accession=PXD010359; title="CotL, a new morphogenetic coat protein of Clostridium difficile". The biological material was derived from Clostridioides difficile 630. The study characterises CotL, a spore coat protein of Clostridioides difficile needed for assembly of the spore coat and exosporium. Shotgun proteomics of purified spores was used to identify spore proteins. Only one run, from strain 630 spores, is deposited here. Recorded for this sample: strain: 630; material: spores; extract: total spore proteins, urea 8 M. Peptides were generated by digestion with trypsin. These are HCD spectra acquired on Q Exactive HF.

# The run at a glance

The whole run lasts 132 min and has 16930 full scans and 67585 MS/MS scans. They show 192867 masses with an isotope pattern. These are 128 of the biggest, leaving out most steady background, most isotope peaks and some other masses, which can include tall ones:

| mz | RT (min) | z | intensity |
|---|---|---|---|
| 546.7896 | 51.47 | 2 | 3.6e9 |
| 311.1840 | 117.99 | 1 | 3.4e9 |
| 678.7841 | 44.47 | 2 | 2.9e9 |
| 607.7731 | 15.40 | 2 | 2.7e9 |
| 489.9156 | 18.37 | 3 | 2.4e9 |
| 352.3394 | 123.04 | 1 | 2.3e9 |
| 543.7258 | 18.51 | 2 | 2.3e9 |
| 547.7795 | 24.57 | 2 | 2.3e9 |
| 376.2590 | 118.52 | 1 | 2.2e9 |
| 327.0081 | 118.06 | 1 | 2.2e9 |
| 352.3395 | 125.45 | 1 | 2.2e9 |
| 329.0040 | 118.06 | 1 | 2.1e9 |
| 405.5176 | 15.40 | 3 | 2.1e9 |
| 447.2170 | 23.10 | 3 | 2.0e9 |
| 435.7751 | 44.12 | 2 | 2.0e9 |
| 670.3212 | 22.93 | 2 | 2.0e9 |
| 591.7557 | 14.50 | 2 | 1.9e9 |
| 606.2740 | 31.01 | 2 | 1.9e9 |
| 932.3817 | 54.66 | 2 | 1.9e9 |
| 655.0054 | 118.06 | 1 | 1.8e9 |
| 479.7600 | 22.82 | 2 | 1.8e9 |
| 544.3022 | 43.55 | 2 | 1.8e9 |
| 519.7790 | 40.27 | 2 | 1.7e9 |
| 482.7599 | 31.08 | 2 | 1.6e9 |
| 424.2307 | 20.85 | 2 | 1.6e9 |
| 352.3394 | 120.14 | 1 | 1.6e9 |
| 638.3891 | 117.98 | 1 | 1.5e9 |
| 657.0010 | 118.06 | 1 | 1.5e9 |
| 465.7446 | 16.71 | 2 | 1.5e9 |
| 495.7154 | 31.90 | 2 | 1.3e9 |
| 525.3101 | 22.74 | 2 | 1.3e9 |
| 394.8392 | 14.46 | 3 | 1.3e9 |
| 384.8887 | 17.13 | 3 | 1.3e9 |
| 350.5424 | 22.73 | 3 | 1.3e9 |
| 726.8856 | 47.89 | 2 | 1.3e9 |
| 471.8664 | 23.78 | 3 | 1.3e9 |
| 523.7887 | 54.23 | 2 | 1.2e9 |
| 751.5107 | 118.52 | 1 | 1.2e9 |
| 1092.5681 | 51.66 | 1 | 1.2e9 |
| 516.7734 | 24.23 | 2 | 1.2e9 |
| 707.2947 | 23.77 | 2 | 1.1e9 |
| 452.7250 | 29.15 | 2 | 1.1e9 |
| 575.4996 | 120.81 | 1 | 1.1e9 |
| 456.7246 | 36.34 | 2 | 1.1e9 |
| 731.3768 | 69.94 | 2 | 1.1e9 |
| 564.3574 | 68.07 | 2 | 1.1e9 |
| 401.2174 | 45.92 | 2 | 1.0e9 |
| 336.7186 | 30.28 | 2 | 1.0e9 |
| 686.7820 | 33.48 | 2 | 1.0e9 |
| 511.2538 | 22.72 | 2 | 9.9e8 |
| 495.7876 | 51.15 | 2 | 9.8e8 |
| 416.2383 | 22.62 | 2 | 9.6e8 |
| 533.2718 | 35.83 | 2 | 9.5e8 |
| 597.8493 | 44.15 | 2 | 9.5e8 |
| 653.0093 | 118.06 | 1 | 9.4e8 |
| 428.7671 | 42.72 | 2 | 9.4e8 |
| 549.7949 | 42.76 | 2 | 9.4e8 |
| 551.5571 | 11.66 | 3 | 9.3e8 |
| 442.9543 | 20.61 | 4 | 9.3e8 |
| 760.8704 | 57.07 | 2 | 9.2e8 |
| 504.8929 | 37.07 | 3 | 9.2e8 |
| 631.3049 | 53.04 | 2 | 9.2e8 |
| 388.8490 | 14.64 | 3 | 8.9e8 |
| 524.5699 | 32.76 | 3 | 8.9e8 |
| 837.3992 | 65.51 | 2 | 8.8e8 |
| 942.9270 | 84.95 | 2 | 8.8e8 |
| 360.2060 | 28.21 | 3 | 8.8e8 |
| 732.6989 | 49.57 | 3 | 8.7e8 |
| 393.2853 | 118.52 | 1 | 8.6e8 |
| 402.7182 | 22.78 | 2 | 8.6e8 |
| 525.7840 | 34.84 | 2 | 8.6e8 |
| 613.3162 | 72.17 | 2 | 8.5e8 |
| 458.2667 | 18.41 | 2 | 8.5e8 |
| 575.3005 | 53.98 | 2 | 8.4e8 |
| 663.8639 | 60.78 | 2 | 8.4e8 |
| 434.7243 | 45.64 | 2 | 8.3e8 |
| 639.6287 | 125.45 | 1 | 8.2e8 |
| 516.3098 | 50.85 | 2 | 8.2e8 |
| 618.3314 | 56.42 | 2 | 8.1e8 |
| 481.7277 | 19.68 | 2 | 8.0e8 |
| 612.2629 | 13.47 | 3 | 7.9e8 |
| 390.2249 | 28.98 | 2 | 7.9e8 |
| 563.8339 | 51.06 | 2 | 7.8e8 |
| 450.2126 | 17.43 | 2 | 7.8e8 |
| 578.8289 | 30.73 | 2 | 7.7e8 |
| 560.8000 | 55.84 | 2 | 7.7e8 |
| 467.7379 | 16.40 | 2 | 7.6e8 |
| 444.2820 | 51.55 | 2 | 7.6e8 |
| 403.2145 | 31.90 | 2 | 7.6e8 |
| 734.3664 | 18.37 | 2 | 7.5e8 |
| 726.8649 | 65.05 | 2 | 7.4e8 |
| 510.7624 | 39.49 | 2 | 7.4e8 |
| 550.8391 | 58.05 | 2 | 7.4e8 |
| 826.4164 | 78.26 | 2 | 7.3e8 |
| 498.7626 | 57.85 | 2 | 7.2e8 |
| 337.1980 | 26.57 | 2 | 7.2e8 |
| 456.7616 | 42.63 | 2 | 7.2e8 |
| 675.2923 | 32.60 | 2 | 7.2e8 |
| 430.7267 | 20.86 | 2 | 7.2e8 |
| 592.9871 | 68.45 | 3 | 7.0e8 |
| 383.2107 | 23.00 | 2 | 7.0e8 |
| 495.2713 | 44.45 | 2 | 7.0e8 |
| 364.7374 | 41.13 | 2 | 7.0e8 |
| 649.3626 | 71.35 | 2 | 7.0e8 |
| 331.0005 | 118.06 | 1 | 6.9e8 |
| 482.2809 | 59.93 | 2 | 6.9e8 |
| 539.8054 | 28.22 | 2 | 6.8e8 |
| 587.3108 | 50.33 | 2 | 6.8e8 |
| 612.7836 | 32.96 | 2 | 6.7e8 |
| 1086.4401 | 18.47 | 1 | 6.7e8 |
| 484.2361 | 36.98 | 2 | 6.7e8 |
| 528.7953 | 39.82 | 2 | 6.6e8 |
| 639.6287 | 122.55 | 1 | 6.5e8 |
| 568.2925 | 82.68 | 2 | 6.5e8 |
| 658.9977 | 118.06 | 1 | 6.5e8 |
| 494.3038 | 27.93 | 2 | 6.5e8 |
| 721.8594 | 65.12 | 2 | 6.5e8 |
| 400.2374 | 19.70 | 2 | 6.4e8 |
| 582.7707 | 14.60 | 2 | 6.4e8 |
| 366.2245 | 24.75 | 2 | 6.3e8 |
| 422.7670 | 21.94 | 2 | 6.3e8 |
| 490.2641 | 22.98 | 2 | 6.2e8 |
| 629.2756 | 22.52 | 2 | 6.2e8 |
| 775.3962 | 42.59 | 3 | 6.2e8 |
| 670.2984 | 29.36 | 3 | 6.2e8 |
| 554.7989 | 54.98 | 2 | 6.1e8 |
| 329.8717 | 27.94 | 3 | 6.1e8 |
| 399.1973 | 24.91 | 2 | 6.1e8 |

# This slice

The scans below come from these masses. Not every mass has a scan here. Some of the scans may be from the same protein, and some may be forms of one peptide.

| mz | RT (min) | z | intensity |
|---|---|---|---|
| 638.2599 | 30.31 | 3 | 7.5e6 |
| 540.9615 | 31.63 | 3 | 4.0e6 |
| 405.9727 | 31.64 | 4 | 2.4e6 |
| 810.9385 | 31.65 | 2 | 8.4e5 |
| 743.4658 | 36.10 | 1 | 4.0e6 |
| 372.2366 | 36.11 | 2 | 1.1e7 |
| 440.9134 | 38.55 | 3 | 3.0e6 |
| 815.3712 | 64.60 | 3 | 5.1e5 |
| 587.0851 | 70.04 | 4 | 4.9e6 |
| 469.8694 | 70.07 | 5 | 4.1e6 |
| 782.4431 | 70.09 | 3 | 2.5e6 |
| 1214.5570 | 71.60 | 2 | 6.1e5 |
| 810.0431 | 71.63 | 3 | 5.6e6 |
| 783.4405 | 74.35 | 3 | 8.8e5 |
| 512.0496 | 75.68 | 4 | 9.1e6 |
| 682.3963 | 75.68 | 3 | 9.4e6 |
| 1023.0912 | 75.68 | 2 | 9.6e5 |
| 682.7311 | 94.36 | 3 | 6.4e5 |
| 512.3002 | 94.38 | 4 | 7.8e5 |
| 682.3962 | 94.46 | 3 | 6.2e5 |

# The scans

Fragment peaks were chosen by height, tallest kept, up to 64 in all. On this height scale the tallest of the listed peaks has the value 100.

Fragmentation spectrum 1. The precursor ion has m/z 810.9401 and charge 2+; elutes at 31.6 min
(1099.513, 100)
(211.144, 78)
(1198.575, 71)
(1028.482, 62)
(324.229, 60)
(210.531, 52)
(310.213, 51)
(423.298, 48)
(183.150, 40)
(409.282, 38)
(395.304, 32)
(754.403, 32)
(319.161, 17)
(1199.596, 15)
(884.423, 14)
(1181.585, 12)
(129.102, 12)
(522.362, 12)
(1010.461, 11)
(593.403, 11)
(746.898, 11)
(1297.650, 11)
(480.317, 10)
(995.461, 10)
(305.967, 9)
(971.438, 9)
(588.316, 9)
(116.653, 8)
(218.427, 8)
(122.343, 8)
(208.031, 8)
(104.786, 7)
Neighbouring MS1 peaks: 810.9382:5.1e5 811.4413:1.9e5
ID: LPLVVAGSGNHEKDGK - firm
Protein: Bifunctional carbon monoxide dehydrogenase/acetyl-CoA synthase, subunit delta (CD630_07250, Q189S1)
Fragment matches: 1099.513 y11 | 211.144 b2 | 1198.575 y12 | 1028.482 y10 | 324.229 b3 | 310.213 int. PLV | 423.298 b4 | 183.150 a2 | 409.282 int. PLVV | 395.304 a4 | 754.403 y15^2+ | 319.161 y3 | 884.423 y8 | 129.102 y1-H2O | 522.362 b5 | 1010.461 y10-H2O | 593.403 b6 | 1297.650 y13 | 480.317 int. PLVVA

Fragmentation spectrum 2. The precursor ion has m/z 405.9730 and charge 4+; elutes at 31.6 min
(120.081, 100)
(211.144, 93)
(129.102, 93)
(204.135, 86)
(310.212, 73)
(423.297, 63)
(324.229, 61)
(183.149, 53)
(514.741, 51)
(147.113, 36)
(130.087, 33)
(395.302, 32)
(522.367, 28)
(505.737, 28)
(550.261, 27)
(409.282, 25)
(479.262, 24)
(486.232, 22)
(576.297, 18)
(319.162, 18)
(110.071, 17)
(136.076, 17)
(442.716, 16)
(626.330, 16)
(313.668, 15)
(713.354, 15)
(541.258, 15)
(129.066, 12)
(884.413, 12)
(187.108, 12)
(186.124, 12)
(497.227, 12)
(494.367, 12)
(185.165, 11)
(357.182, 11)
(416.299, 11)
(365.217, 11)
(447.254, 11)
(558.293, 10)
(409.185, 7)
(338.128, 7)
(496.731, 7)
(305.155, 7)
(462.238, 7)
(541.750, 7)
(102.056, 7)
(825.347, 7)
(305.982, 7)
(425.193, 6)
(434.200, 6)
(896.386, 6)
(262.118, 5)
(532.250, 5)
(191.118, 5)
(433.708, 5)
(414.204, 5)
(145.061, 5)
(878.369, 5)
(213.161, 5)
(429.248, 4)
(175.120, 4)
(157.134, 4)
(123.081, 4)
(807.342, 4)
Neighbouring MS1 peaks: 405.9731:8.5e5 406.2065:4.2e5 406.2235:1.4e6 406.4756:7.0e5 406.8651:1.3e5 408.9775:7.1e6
The same neutral mass as scan 1, in a different charge state and at about the same time. Recurring here: scan 1's b2, b3, b4, b5 and y3.
ID: LPLVVAGSGNHEKDGK - firm
Protein: Bifunctional carbon monoxide dehydrogenase/acetyl-CoA synthase, subunit delta (CD630_07250, Q189S1)
Fragment matches: 211.144 b2 | 129.102 y1-H2O | 204.135 y2 | 310.212 int. PLV | 423.297 b4 | 324.229 b3 | 183.149 a2 | 514.741 y10^2+ | 147.113 y1 | 130.087 y1-NH3 | 395.302 a4 | 522.367 b5 | 505.737 y10-H2O^2+ | 550.261 y11^2+ | 409.282 int. PLVV | 486.232 y9^2+ | 576.297 y5 | 319.162 y3 | 110.071 immonium H | 442.716 y8^2+ | 713.354 y6 | 541.258 y11-H2O^2+ | 129.066 int. AG | 187.108 y2-NH3 | 186.124 y2-H2O | 494.367 a5 | 185.165 int. LV-CO | 357.182 y6^2+ | 447.254 y4 | 558.293 y5-H2O | 541.750 y11-NH3^2+ | 102.056 immonium E | 434.200 y8-NH3^2+ | 433.708 y8-H2O^2+ | 414.204 y7^2+ | 145.061 int. GS | 213.161 int. LV | 429.248 y4-H2O

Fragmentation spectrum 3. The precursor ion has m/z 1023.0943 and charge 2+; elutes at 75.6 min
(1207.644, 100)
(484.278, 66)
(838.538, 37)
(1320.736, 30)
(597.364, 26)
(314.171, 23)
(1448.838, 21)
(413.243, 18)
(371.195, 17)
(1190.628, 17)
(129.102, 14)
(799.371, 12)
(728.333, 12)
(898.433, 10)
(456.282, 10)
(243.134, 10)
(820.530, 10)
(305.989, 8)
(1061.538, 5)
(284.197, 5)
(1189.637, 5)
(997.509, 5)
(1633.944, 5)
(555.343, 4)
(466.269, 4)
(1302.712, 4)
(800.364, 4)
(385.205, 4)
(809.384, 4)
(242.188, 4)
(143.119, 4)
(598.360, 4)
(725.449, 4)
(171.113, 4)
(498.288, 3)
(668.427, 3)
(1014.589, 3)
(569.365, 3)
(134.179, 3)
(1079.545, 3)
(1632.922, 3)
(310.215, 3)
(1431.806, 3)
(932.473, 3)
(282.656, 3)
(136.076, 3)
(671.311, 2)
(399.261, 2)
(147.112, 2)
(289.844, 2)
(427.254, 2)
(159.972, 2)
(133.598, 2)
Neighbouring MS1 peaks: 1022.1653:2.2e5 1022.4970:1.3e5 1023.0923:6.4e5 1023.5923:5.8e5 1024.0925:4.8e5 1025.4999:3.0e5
ID: AVIEAIKLPLVVAGSGNHEK - firm
Protein: Bifunctional carbon monoxide dehydrogenase/acetyl-CoA synthase, subunit delta (CD630_07250, Q189S1)
Fragment matches: 1207.644 y12 | 484.278 b5 | 838.538 b8 | 1320.736 y13 | 597.364 b6 | 314.171 int. IEA | 1448.838 y14 | 413.243 b4 | 1190.628 y12-NH3 | 129.102 y1-H2O | 799.371 y8 | 728.333 y7 | 898.433 y9 | 456.282 a5 | 243.134 int. IE | 820.530 b8-H2O | 284.197 b3 | 1189.637 y12-H2O | 997.509 y10 | 466.269 b5-H2O | 1302.712 y13-H2O | 242.188 int. IK | 143.119 a2 | 725.449 b7 | 171.113 b2 | 1014.589 precursor-NH3^2+ | 569.365 a6 | 1632.922 y16 | 310.215 int. PLV | 1431.806 y14-NH3 | 671.311 y6 | 147.112 y1 | 427.254 int. IEAI

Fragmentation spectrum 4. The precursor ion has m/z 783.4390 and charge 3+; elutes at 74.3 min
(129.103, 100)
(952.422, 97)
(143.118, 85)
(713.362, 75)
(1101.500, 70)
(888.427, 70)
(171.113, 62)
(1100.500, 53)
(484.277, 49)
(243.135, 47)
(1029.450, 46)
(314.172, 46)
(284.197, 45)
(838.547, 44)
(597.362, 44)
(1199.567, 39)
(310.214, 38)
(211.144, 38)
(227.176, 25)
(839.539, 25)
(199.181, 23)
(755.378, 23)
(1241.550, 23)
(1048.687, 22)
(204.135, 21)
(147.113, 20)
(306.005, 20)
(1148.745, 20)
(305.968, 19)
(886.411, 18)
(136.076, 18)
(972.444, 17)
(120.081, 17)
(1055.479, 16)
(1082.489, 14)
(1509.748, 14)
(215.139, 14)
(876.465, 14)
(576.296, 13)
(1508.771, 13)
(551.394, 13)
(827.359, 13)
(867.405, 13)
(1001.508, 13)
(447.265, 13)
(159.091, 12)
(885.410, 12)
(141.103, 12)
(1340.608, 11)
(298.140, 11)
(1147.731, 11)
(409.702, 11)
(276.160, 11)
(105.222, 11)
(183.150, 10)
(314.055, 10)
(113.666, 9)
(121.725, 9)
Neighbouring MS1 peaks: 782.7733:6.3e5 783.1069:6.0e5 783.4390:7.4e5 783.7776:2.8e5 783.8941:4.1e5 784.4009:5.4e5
ID: AVIEAIKLPLVVAGSGN[Deamidated]HEKDGK via the M+2 peak - good
Protein: Bifunctional carbon monoxide dehydrogenase/acetyl-CoA synthase, subunit delta (CD630_07250, Q189S1)
Fragment matches: 129.103 y1-H2O | 143.118 a2 | 713.362 y6 | 1101.500 y11 M+1 | 171.113 b2 | 1100.500 y11 | 484.277 b5 | 243.135 int. IE | 1029.450 y10 | 314.172 int. IEA | 284.197 b3 | 838.547 b8 | 597.362 b6 | 1199.567 y12 | 310.214 int. PLV | 211.144 int. LP | 1048.687 b10 | 204.135 y2 | 147.113 y1 | 886.411 y8 M+1 | 972.444 y9 | 1082.489 y11-H2O | 215.139 int. IE-CO | 576.296 y5 | 1508.771 y15 | 867.405 y8-H2O | 447.265 y4 | 885.410 y8 | 1147.731 b11 | 183.150 int. LP-CO

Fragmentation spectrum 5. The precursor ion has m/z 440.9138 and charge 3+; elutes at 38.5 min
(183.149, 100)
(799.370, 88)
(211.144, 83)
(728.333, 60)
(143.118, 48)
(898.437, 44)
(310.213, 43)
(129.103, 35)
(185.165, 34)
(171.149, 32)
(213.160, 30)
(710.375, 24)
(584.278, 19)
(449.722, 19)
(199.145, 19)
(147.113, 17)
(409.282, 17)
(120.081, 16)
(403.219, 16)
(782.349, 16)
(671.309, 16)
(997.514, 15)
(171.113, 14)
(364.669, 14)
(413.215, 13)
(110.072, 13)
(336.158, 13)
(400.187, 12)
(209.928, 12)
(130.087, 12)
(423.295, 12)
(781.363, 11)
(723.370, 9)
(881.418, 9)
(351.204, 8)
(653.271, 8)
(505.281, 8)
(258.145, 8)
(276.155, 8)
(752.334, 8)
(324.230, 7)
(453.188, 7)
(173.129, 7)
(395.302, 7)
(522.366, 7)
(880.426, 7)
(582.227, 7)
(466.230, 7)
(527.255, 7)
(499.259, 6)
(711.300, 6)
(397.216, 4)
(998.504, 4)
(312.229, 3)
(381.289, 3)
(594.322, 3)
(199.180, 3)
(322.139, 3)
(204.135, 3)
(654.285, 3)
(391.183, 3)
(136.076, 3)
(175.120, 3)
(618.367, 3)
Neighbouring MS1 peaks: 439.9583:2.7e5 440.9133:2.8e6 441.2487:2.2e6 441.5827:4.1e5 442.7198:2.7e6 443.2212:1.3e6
Relative to scan 2, the neutral mass is about 300.14 Da lighter. Shared peaks include that scan's b2, b3, b4, b5 and y1. Shifted by that mass, divided by the ion's charge: scan 2's y5 to 276.155 (y2 here), y6 to 413.215 (y3 here), y9^2+ to 336.158 (y6^2+ here), y10^2+ to 364.669 (y7^2+ here), y11^2+ to 400.187 (y8^2+ here).
ID: LPLVVAGSGNHEK - firm
Protein: Bifunctional carbon monoxide dehydrogenase/acetyl-CoA synthase, subunit delta (CD630_07250, Q189S1)
Fragment matches: 183.149 a2 | 799.370 y8 | 211.144 b2 | 728.333 y7 | 143.118 int. VA-CO | 898.437 y9 | 310.213 int. PLV | 129.103 y1-H2O | 185.165 int. LV-CO | 171.149 int. VV-CO | 213.160 int. LV | 584.278 y5 | 449.722 y9^2+ | 199.145 int. VV | 147.113 y1 | 409.282 int. PLVV | 403.219 y12^3+ | 782.349 y8-NH3 | 671.309 y6 | 997.514 y10 | 171.113 int. VA | 364.669 y7^2+ | 413.215 y3 | 110.072 immonium H | 336.158 y6^2+ | 400.187 y8^2+ | 130.087 y1-NH3 | 423.295 b4 | 781.363 y8-H2O | 881.418 y9-NH3 | 258.145 y2-H2O | 276.155 y2 | 324.230 b3 | 395.302 a4 | 522.366 b5 | 880.426 y9-H2O | 527.255 y4 | 499.259 y10^2+ | 711.300 y7-NH3 | 312.229 int. LVV | 654.285 y6-NH3 | 391.183 y8-H2O^2+

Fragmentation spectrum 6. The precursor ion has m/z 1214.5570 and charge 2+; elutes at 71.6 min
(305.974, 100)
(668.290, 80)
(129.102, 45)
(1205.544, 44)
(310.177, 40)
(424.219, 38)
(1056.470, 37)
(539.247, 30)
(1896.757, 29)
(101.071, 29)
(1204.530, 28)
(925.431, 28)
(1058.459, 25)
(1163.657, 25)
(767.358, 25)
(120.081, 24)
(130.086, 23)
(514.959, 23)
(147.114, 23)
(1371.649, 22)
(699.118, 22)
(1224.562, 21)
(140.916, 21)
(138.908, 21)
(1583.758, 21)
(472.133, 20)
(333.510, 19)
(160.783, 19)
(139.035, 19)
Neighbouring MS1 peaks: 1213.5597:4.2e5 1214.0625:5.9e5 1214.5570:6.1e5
ID: LAQTLDGHN[Deamidated]C[Carbamidomethyl]LFMSAVEDNYK via the M+1 peak - fair or LAQ[Deamidated]TLDGHNC[Carbamidomethyl]LFMSAVEDNYK via the M+1 peak - speculative
Protein: Bifunctional carbon monoxide dehydrogenase/acetyl-CoA synthase, subunit delta (CD630_07250, Q189S1)
Fragment matches, taking the likeliest candidate: 668.290 y5 | 129.102 y1-H2O | 1205.544 precursor-NH3^2+ | 310.177 y2 | 424.219 y3 | 1056.470 y9 | 539.247 y4 | 101.071 immonium Q | 925.431 y8 | 767.358 y6 | 120.081 immonium F | 130.086 y1-NH3 | 147.114 y1 | 1371.649 b12 | 1224.562 b11

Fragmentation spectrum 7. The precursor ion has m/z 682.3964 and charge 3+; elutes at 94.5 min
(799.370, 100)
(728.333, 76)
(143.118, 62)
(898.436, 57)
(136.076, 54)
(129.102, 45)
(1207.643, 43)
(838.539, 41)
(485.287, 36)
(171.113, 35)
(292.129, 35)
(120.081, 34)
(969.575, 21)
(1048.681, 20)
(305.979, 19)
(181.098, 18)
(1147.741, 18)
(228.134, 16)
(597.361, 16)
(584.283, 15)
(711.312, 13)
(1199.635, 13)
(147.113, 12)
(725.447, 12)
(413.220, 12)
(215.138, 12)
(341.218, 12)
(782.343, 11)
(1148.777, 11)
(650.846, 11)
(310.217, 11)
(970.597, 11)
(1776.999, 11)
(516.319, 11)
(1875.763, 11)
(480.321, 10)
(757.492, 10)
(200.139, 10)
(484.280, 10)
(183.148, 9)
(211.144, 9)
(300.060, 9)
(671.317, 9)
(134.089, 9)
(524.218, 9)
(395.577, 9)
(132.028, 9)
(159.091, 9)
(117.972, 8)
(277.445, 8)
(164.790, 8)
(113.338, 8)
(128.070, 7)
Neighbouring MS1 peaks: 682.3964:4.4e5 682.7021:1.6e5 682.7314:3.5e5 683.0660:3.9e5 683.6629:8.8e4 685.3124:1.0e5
Same neutral mass as scan 3, at another charge, but 19 min later. Shared peaks include scan 3's b7, b8, y1, y6, y7, y8, y9 and y12.
ID: AVIEAIKLPLVVAGSGNHEK - firm
Protein: Bifunctional carbon monoxide dehydrogenase/acetyl-CoA synthase, subunit delta (CD630_07250, Q189S1)
Fragment matches: 799.370 y8 | 728.333 y7 | 143.118 a2 | 898.436 y9 | 129.102 y1-H2O | 1207.643 y12 | 838.539 b8 | 171.113 b2 | 1048.681 b10 | 1147.741 b11 | 228.134 int. VAG | 597.361 b6 | 584.283 y5 | 711.312 y7-NH3 | 147.113 y1 | 725.447 b7 | 413.220 y3 | 782.343 y8-NH3 | 480.321 int. PLVVA | 484.280 b5 | 183.148 int. LP-CO | 211.144 int. LP | 671.317 y6

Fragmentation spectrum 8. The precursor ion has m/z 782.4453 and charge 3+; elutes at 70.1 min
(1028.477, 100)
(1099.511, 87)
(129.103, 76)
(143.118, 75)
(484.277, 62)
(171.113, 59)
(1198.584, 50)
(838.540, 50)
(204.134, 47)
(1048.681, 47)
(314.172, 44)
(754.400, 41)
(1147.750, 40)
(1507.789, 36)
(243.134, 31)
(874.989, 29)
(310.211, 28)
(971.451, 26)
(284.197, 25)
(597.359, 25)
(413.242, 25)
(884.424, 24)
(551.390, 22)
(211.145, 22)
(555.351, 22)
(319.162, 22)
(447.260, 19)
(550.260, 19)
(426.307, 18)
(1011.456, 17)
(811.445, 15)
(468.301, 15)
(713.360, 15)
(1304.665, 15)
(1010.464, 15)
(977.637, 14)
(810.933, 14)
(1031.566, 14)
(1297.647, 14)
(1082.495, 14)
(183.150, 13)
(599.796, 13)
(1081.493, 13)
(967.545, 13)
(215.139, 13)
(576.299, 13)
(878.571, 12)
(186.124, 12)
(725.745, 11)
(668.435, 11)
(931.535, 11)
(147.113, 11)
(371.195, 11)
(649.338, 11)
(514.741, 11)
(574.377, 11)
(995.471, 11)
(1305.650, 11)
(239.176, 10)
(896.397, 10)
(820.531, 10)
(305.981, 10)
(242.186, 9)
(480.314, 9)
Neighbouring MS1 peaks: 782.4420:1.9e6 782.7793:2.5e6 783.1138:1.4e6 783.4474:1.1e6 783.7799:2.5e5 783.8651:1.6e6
Compared with scan 3, this peptide measures about 300.14 Da heavier. The peaks in common include that scan's b2, b3, b4, b5, b6, b8 and y1. Moved by the same mass: that scan's y6 to 971.451 (y9 here), y7 to 1028.477 (y10 here), y8 to 1099.511 (y11 here), y9 to 1198.584 (y12 here), y10 to 1297.647 (y13 here).
ID: AVIEAIKLPLVVAGSGNHEKDGK - firm
Protein: Bifunctional carbon monoxide dehydrogenase/acetyl-CoA synthase, subunit delta (CD630_07250, Q189S1)
Fragment matches: 1028.477 y10 | 1099.511 y11 | 129.103 y1-H2O | 143.118 a2 | 484.277 b5 | 171.113 b2 | 1198.584 y12 | 838.540 b8 | 204.134 y2 | 1048.681 b10 | 314.172 int. IEA | 754.400 y15^2+ | 1147.750 b11 | 1507.789 y15 | 243.134 int. IE | 874.989 y17^2+ | 310.211 int. PLV | 971.451 y9 | 284.197 b3 | 597.359 b6 | 413.242 b4 | 884.424 y8 | 211.145 int. LP | 319.162 y3 | 447.260 y4 | 550.260 y11^2+ | 426.307 int. AIKL | 1011.456 y10-NH3 | 468.301 b9^2+ | 713.360 y6 | 1010.464 y10-H2O | 810.933 y16^2+ | 1031.566 y20^2+ | 1297.647 y13 | 1082.495 y11-NH3 | 183.150 int. LP-CO | 599.796 y12^2+ | 1081.493 y11-H2O | 215.139 int. IE-CO | 576.299 y5 | 186.124 y2-H2O | 725.745 y21^3+ | 931.535 y18^2+ | 147.113 y1 | 649.338 y13^2+ | 514.741 y10^2+ | 574.377 b11^2+ | 820.531 b8-H2O | 242.186 int. IK

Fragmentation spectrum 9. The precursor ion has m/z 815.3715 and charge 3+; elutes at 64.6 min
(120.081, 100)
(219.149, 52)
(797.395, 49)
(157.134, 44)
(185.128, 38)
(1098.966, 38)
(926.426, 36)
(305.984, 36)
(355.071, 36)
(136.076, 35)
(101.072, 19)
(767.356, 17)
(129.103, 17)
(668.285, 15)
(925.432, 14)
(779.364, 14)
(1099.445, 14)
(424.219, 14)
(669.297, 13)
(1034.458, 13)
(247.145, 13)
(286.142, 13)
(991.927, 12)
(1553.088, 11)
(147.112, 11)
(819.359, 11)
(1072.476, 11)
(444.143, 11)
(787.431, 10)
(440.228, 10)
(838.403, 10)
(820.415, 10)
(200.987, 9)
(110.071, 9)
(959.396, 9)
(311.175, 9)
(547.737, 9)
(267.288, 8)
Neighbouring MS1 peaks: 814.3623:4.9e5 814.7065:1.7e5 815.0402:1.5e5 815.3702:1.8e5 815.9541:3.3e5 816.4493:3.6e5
ID: LAQTLDGHN[Deamidated]C[Carbamidomethyl]LFM[Oxidation]SAVEDNYK via the M+1 peak - tentative or LAQTLDGHNC[Carbamidomethyl]LFM[Oxidation]SAVEDNYK via the M+2 peak - speculative or LAQ[Deamidated]TLDGHNC[Carbamidomethyl]LFM[Oxidation]SAVEDNYK via the M+1 peak - speculative
Protein: Bifunctional carbon monoxide dehydrogenase/acetyl-CoA synthase, subunit delta (CD630_07250, Q189S1)
Fragment matches, taking the likeliest candidate: 120.081 immonium F | 157.134 a2 | 185.128 b2 | 136.076 immonium Y | 101.072 immonium Q | 767.356 y6 | 129.103 y1-H2O | 668.285 y5 | 925.432 y8 | 424.219 y3 | 286.142 int. LDG | 147.112 y1 | 1072.476 y9 | 838.403 y7 | 110.071 immonium H | 547.737 b10-NH3^2+

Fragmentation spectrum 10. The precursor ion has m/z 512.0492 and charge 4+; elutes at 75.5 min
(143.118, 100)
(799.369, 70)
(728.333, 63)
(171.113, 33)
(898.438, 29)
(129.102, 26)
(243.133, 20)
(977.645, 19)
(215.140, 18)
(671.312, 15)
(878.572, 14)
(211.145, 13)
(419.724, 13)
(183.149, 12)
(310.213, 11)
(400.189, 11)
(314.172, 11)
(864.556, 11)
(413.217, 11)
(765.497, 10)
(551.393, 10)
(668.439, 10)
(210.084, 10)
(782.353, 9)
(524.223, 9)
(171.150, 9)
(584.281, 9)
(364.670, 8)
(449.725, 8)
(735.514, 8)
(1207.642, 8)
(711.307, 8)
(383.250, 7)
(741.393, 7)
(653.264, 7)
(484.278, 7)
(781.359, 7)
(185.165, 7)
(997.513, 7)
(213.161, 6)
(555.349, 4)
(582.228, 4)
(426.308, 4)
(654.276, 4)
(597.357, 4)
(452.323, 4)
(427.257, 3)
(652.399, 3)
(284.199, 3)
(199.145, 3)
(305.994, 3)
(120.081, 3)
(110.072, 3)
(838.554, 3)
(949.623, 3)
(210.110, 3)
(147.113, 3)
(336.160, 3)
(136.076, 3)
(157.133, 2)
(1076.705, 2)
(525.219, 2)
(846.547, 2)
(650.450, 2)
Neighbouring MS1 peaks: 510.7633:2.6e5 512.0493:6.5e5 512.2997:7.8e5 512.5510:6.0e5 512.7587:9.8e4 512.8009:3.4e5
The same neutral mass as scan 7, in a different charge state, but 19 min earlier. Shared peaks include that scan's y1, y3, y5, y6, y7, y8, y9 and y12.
ID: AVIEAIKLPLVVAGSGNHEK - firm
Protein: Bifunctional carbon monoxide dehydrogenase/acetyl-CoA synthase, subunit delta (CD630_07250, Q189S1)
Fragment matches: 143.118 a2 | 799.369 y8 | 728.333 y7 | 171.113 b2 | 898.438 y9 | 129.102 y1-H2O | 243.133 int. IE | 215.140 int. IE-CO | 671.312 y6 | 211.145 int. LP | 183.149 int. LP-CO | 310.213 int. PLV | 400.189 y8^2+ | 314.172 int. IEA | 413.217 y3 | 782.353 y8-NH3 | 171.150 int. VV-CO | 584.281 y5 | 364.670 y7^2+ | 449.725 y9^2+ | 1207.642 y12 | 711.307 y7-NH3 | 484.278 b5 | 781.359 y8-H2O | 185.165 int. VI-CO | 997.513 y10 | 213.161 int. VI | 426.308 int. AIKL | 654.276 y6-NH3 | 597.357 b6 | 452.323 int. IKLP | 427.257 int. IEAI | 284.199 b3 | 199.145 int. VV | 110.072 immonium H | 147.113 y1 | 336.160 y6^2+

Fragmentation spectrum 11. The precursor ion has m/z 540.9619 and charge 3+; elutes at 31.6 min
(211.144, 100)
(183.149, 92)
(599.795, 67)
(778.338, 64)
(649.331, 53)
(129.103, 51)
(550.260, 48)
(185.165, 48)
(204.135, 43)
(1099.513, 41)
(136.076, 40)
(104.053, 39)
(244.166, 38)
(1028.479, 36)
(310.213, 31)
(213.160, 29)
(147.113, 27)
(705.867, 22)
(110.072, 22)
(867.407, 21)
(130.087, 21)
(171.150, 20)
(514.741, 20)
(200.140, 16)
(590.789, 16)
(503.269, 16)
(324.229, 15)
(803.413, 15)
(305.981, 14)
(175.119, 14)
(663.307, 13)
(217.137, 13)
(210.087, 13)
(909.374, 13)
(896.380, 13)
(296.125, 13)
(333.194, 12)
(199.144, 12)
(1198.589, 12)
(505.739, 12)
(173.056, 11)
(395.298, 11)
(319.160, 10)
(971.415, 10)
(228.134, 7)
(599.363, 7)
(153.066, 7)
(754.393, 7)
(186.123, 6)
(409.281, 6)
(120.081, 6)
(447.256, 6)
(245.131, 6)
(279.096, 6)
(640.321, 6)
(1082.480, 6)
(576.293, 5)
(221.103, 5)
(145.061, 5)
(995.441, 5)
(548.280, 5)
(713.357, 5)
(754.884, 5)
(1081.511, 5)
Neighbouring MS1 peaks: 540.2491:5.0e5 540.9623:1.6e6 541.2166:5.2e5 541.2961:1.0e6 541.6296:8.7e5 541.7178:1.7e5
Same neutral mass as scan 2, in a different charge state and at about the same time. Shared peaks include scan 2's y1, y2, y3, y4, y5, y6, y10^2+ and y11^2+.
ID: LPLVVAGSGNHEKDGK - firm
Protein: Bifunctional carbon monoxide dehydrogenase/acetyl-CoA synthase, subunit delta (CD630_07250, Q189S1)
Fragment matches: 211.144 b2 | 183.149 a2 | 599.795 y12^2+ | 649.331 y13^2+ | 129.103 y1-H2O | 550.260 y11^2+ | 185.165 int. LV-CO | 204.135 y2 | 1099.513 y11 | 1028.479 y10 | 310.213 int. PLV | 213.160 int. LV | 147.113 y1 | 705.867 y14^2+ | 110.072 immonium H | 867.407 y8-NH3 | 130.087 y1-NH3 | 171.150 int. VV-CO | 514.741 y10^2+ | 590.789 y12-H2O^2+ | 503.269 y15^3+ | 324.229 b3 | 199.144 int. VV | 1198.589 y12 | 505.739 y10-H2O^2+ | 319.160 y3 | 228.134 int. VAG | 754.393 y15^2+ | 186.123 y2-H2O | 409.281 int. PLVV | 447.256 y4 | 640.321 y13-H2O^2+ | 1082.480 y11-NH3 | 576.293 y5 | 145.061 int. GS | 713.357 y6 | 1081.511 y11-H2O
Likely interfering peptide: DGMDDNTWK, 2+, precursor 541.22. Ions: 173.056 b2 | 333.194 y2 | 548.280 y4 | 663.307 y5 | 778.338 y6 | 909.374 y7

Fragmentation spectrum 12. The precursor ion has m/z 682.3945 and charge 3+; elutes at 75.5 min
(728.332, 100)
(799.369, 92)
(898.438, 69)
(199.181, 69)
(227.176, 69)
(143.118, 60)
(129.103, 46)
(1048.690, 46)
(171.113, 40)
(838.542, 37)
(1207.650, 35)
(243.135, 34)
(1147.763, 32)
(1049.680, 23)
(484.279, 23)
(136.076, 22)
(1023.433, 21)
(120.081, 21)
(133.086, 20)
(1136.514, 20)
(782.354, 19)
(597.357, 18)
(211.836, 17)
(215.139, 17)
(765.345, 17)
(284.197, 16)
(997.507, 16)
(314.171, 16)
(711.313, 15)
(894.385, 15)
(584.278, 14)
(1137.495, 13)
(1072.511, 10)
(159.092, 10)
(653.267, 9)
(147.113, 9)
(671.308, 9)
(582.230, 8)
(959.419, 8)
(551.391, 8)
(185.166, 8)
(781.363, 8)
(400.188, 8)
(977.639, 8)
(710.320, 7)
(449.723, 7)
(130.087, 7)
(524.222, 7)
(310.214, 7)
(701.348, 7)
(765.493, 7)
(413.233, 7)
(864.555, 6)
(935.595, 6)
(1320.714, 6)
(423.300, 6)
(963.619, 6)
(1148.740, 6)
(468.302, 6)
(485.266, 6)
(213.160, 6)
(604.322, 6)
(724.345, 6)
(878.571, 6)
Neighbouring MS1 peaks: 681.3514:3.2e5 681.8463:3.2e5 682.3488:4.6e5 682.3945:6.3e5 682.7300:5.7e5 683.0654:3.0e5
Same precursor as scan 7, but 19 min earlier. Shared peaks include that scan's b10, y1, y5, y6, y7, y8, y9 and y12.
ID: AVIEAIKLPLVVAGSGNHEK - firm
Protein: Bifunctional carbon monoxide dehydrogenase/acetyl-CoA synthase, subunit delta (CD630_07250, Q189S1)
Fragment matches: 728.332 y7 | 799.369 y8 | 898.438 y9 | 143.118 a2 | 129.103 y1-H2O | 1048.690 b10 | 171.113 b2 | 838.542 b8 | 1207.650 y12 | 243.135 int. IE | 484.279 b5 | 782.354 y8-NH3 | 597.357 b6 | 215.139 int. IE-CO | 284.197 b3 | 997.507 y10 | 314.171 int. IEA | 711.313 y7-NH3 | 584.278 y5 | 147.113 y1 | 671.308 y6 | 185.166 int. VI-CO | 781.363 y8-H2O | 400.188 y8^2+ | 710.320 y7-H2O | 449.723 y9^2+ | 130.087 y1-NH3 | 310.214 int. PLV | 413.233 b4 | 935.595 b9 | 1320.714 y13 | 423.300 int. LPLV | 468.302 b9^2+ | 213.160 int. VI | 604.322 y12^2+
Likely interfering peptide: LLIEELEDNM[Oxidation]K, 2+, precursor 681.84. Ions: 227.176 b2 | 765.345 y6 | 894.385 y7 | 1023.433 y8 | 1136.514 y9

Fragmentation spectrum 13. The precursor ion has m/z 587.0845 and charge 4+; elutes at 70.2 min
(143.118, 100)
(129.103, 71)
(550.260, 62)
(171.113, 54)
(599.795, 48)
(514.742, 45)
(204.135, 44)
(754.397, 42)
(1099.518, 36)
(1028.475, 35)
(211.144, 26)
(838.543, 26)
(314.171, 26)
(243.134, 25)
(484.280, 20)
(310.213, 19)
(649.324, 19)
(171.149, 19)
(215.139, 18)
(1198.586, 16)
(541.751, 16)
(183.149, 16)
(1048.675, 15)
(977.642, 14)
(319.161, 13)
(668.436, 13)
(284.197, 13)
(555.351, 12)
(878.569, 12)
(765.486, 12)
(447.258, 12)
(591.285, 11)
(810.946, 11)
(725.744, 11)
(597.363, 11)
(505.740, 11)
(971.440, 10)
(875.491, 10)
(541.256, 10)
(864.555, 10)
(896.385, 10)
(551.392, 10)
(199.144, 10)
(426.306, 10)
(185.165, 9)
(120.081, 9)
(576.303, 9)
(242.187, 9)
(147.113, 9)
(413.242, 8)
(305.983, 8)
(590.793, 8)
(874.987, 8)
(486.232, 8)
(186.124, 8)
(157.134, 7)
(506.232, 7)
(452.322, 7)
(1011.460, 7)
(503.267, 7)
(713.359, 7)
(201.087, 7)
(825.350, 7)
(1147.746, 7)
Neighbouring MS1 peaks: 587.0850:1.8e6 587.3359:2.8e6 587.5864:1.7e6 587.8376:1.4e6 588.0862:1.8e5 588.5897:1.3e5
Same neutral mass as scan 8, in a different charge state and at about the same time. Shared peaks include that scan's y11^2+, y12, y12^2+, y13^2+, y15^2+, y16^2+, y17^2+ and y21^3+.
ID: AVIEAIKLPLVVAGSGNHEKDGK - firm
Protein: Bifunctional carbon monoxide dehydrogenase/acetyl-CoA synthase, subunit delta (CD630_07250, Q189S1)
Fragment matches: 143.118 a2 | 129.103 y1-H2O | 550.260 y11^2+ | 171.113 b2 | 599.795 y12^2+ | 514.742 y10^2+ | 204.135 y2 | 754.397 y15^2+ | 1099.518 y11 | 1028.475 y10 | 211.144 int. LP | 838.543 b8 | 314.171 int. IEA | 243.134 int. IE | 484.280 b5 | 310.213 int. PLV | 649.324 y13^2+ | 171.149 int. VV-CO | 215.139 int. IE-CO | 1198.586 y12 | 541.751 y11-NH3^2+ | 183.149 int. LP-CO | 1048.675 b10 | 319.161 y3 | 284.197 b3 | 447.258 y4 | 591.285 y12-NH3^2+ | 810.946 y16^2+ | 725.744 y21^3+ | 597.363 b6 | 505.740 y10-H2O^2+ | 875.491 y17^2+ M+1 | 541.256 y11-H2O^2+ | 199.144 int. VV | 426.306 int. AIKL | 576.303 y5 | 242.187 int. IK | 147.113 y1 | 413.242 b4 | 590.793 y12-H2O^2+ | 874.987 y17^2+ | 486.232 y9^2+ | 186.124 y2-H2O | 506.232 y10-NH3^2+ | 452.322 int. IKLP | 1011.460 y10-NH3 | 503.267 y15^3+ | 713.359 y6 | 201.087 int. EA | 1147.746 b11

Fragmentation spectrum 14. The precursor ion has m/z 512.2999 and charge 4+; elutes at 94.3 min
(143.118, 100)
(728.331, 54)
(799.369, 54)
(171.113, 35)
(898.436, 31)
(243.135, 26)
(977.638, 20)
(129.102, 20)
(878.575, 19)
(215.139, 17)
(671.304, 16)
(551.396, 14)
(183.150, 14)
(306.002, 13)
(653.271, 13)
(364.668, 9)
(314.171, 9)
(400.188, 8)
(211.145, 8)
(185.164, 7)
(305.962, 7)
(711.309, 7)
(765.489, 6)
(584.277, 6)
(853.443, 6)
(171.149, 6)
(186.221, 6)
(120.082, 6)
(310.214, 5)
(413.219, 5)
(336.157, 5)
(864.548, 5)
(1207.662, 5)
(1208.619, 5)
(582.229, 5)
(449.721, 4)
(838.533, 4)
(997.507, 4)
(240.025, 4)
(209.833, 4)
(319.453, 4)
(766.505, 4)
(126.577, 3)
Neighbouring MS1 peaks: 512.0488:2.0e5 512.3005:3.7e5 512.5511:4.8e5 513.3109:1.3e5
ID: AVIEAIKLPLVVAGSGNHEK via the M+1 peak - good
Protein: Bifunctional carbon monoxide dehydrogenase/acetyl-CoA synthase, subunit delta (CD630_07250, Q189S1)
Fragment matches: 143.118 a2 | 728.331 y7 | 799.369 y8 | 171.113 b2 | 898.436 y9 | 243.135 int. IE | 129.102 y1-H2O | 215.139 int. IE-CO | 671.304 y6 | 183.150 int. LP-CO | 364.668 y7^2+ | 314.171 int. IEA | 400.188 y8^2+ | 211.145 int. LP | 711.309 y7-NH3 | 584.277 y5 | 310.214 int. PLV | 413.219 y3 | 336.157 y6^2+ | 449.721 y9^2+ | 838.533 b8 | 997.507 y10

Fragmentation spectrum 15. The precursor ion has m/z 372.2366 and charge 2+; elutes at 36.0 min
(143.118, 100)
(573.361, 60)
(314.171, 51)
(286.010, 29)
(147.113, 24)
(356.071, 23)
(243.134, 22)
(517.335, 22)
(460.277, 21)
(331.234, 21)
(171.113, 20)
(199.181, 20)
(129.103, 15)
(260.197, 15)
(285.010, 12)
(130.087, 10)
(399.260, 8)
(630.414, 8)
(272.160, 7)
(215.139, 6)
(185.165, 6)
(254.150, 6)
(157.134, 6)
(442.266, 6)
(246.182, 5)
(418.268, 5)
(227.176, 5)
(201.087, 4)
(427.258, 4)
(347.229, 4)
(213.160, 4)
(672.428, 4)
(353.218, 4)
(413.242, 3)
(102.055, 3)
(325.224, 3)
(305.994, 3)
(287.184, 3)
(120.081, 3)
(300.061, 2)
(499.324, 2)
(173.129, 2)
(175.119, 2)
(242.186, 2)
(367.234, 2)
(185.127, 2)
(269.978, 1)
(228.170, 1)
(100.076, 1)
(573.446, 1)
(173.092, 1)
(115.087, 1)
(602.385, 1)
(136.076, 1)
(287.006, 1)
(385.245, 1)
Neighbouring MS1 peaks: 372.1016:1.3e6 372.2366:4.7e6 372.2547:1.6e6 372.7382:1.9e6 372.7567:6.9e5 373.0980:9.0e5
Relative to scan 12, the neutral mass is about 1301.70 Da lighter. Shared peaks include that scan's b2, b4 and y1.
ID: AVIEAIK - firm
Protein: Bifunctional carbon monoxide dehydrogenase/acetyl-CoA synthase, subunit delta (CD630_07250, Q189S1)
Fragment matches: 143.118 a2 | 573.361 y5 | 314.171 int. IEA | 147.113 y1 | 243.134 int. IE | 460.277 y4 | 331.234 y3 | 171.113 b2 | 129.103 y1-H2O | 260.197 y2 | 130.087 y1-NH3 | 215.139 int. IE-CO | 185.165 int. VI-CO | 157.134 int. AI-CO | 442.266 y4-H2O | 201.087 int. EA | 427.258 int. IEAI | 213.160 int. VI | 672.428 y6 | 413.242 b4 | 102.055 immonium E | 287.184 y5^2+ | 242.186 y2-H2O | 185.127 int. AI | 173.092 int. EA-CO | 385.245 a4

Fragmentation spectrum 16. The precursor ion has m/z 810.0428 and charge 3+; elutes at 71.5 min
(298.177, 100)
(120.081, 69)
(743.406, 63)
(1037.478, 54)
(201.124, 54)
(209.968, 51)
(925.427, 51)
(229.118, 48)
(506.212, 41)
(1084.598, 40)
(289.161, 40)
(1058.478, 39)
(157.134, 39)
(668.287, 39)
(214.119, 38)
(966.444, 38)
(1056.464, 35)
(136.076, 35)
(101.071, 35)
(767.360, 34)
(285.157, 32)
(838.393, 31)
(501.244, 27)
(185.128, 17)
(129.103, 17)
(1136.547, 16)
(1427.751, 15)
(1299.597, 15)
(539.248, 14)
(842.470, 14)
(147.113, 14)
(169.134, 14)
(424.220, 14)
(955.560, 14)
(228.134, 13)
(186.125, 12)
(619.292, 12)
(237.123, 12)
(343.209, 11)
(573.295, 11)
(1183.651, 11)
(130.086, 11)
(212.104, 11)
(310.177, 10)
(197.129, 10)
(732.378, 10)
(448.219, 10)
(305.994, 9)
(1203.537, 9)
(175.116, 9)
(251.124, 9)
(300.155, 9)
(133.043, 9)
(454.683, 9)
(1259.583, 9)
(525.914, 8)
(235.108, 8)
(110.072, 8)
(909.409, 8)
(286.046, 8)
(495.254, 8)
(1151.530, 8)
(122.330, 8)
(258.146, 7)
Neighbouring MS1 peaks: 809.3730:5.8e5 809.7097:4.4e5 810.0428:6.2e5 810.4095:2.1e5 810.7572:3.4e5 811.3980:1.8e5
ID: LAQTLDGHNC[Carbamidomethyl]LFMSAVEDNYK via the M+2 peak - good
Protein: Bifunctional carbon monoxide dehydrogenase/acetyl-CoA synthase, subunit delta (CD630_07250, Q189S1)
Fragment matches: 120.081 immonium F | 925.427 y8 | 157.134 a2 | 668.287 y5 | 1056.464 y9 | 136.076 immonium Y | 101.071 immonium Q | 767.360 y6 | 838.393 y7 | 185.128 b2 | 129.103 y1-H2O | 1299.597 y11-NH3 | 539.248 y4 | 147.113 y1 | 424.220 y3 | 130.086 y1-NH3 | 310.177 y2 | 1203.537 y10 | 300.155 int. AVE | 133.043 immonium C(cam) | 110.072 immonium H | 258.146 int. SAV

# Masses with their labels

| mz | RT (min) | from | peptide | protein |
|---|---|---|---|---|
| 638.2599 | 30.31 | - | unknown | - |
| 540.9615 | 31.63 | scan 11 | LPLVVAGSGNHEKDGK | Bifunctional carbon monoxide dehydrogenase/acetyl-CoA synthase, subunit delta (Q189S1) |
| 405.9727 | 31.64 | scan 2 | LPLVVAGSGNHEKDGK | Bifunctional carbon monoxide dehydrogenase/acetyl-CoA synthase, subunit delta (Q189S1) |
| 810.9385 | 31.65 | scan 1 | LPLVVAGSGNHEKDGK | Bifunctional carbon monoxide dehydrogenase/acetyl-CoA synthase, subunit delta (Q189S1) |
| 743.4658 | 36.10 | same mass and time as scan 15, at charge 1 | AVIEAIK | Bifunctional carbon monoxide dehydrogenase/acetyl-CoA synthase, subunit delta (Q189S1) |
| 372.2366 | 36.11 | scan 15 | AVIEAIK | Bifunctional carbon monoxide dehydrogenase/acetyl-CoA synthase, subunit delta (Q189S1) |
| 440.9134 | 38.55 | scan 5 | LPLVVAGSGNHEK | Bifunctional carbon monoxide dehydrogenase/acetyl-CoA synthase, subunit delta (Q189S1) |
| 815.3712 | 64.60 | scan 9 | LAQTLDGHN[Deamidated]C[Carbamidomethyl]LFM[Oxidation]SAVEDNYK via the M+1 peak (uncertain) | Bifunctional carbon monoxide dehydrogenase/acetyl-CoA synthase, subunit delta (Q189S1) |
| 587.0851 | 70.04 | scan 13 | AVIEAIKLPLVVAGSGNHEKDGK | Bifunctional carbon monoxide dehydrogenase/acetyl-CoA synthase, subunit delta (Q189S1) |
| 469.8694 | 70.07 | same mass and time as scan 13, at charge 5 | AVIEAIKLPLVVAGSGNHEKDGK | Bifunctional carbon monoxide dehydrogenase/acetyl-CoA synthase, subunit delta (Q189S1) |
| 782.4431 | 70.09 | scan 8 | AVIEAIKLPLVVAGSGNHEKDGK | Bifunctional carbon monoxide dehydrogenase/acetyl-CoA synthase, subunit delta (Q189S1) |
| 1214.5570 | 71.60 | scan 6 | LAQTLDGHN[Deamidated]C[Carbamidomethyl]LFMSAVEDNYK via the M+1 peak (uncertain) | Bifunctional carbon monoxide dehydrogenase/acetyl-CoA synthase, subunit delta (Q189S1) |
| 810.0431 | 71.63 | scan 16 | LAQTLDGHNC[Carbamidomethyl]LFMSAVEDNYK via the M+2 peak | Bifunctional carbon monoxide dehydrogenase/acetyl-CoA synthase, subunit delta (Q189S1) |
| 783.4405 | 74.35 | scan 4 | AVIEAIKLPLVVAGSGN[Deamidated]HEKDGK via the M+2 peak | Bifunctional carbon monoxide dehydrogenase/acetyl-CoA synthase, subunit delta (Q189S1) |
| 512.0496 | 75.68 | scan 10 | AVIEAIKLPLVVAGSGNHEK | Bifunctional carbon monoxide dehydrogenase/acetyl-CoA synthase, subunit delta (Q189S1) |
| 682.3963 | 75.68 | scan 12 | AVIEAIKLPLVVAGSGNHEK | Bifunctional carbon monoxide dehydrogenase/acetyl-CoA synthase, subunit delta (Q189S1) |
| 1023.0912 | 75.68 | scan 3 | AVIEAIKLPLVVAGSGNHEK | Bifunctional carbon monoxide dehydrogenase/acetyl-CoA synthase, subunit delta (Q189S1) |
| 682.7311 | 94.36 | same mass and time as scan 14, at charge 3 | AVIEAIKLPLVVAGSGNHEK via the M+1 peak | Bifunctional carbon monoxide dehydrogenase/acetyl-CoA synthase, subunit delta (Q189S1) |
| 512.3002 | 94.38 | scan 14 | AVIEAIKLPLVVAGSGNHEK via the M+1 peak | Bifunctional carbon monoxide dehydrogenase/acetyl-CoA synthase, subunit delta (Q189S1) |
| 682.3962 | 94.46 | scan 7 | AVIEAIKLPLVVAGSGNHEK | Bifunctional carbon monoxide dehydrogenase/acetyl-CoA synthase, subunit delta (Q189S1) |

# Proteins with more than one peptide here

- Scans 1, 2, 3, 4, 5, 6, 7, 8, 9, 10, 11, 12, 13, 14, 15 and 16: 6 peptides of Bifunctional carbon monoxide dehydrogenase/acetyl-CoA synthase, subunit delta (CD630_07250, Q189S1). These scans cover residues 117-139 and 144-164 of its 314 residues.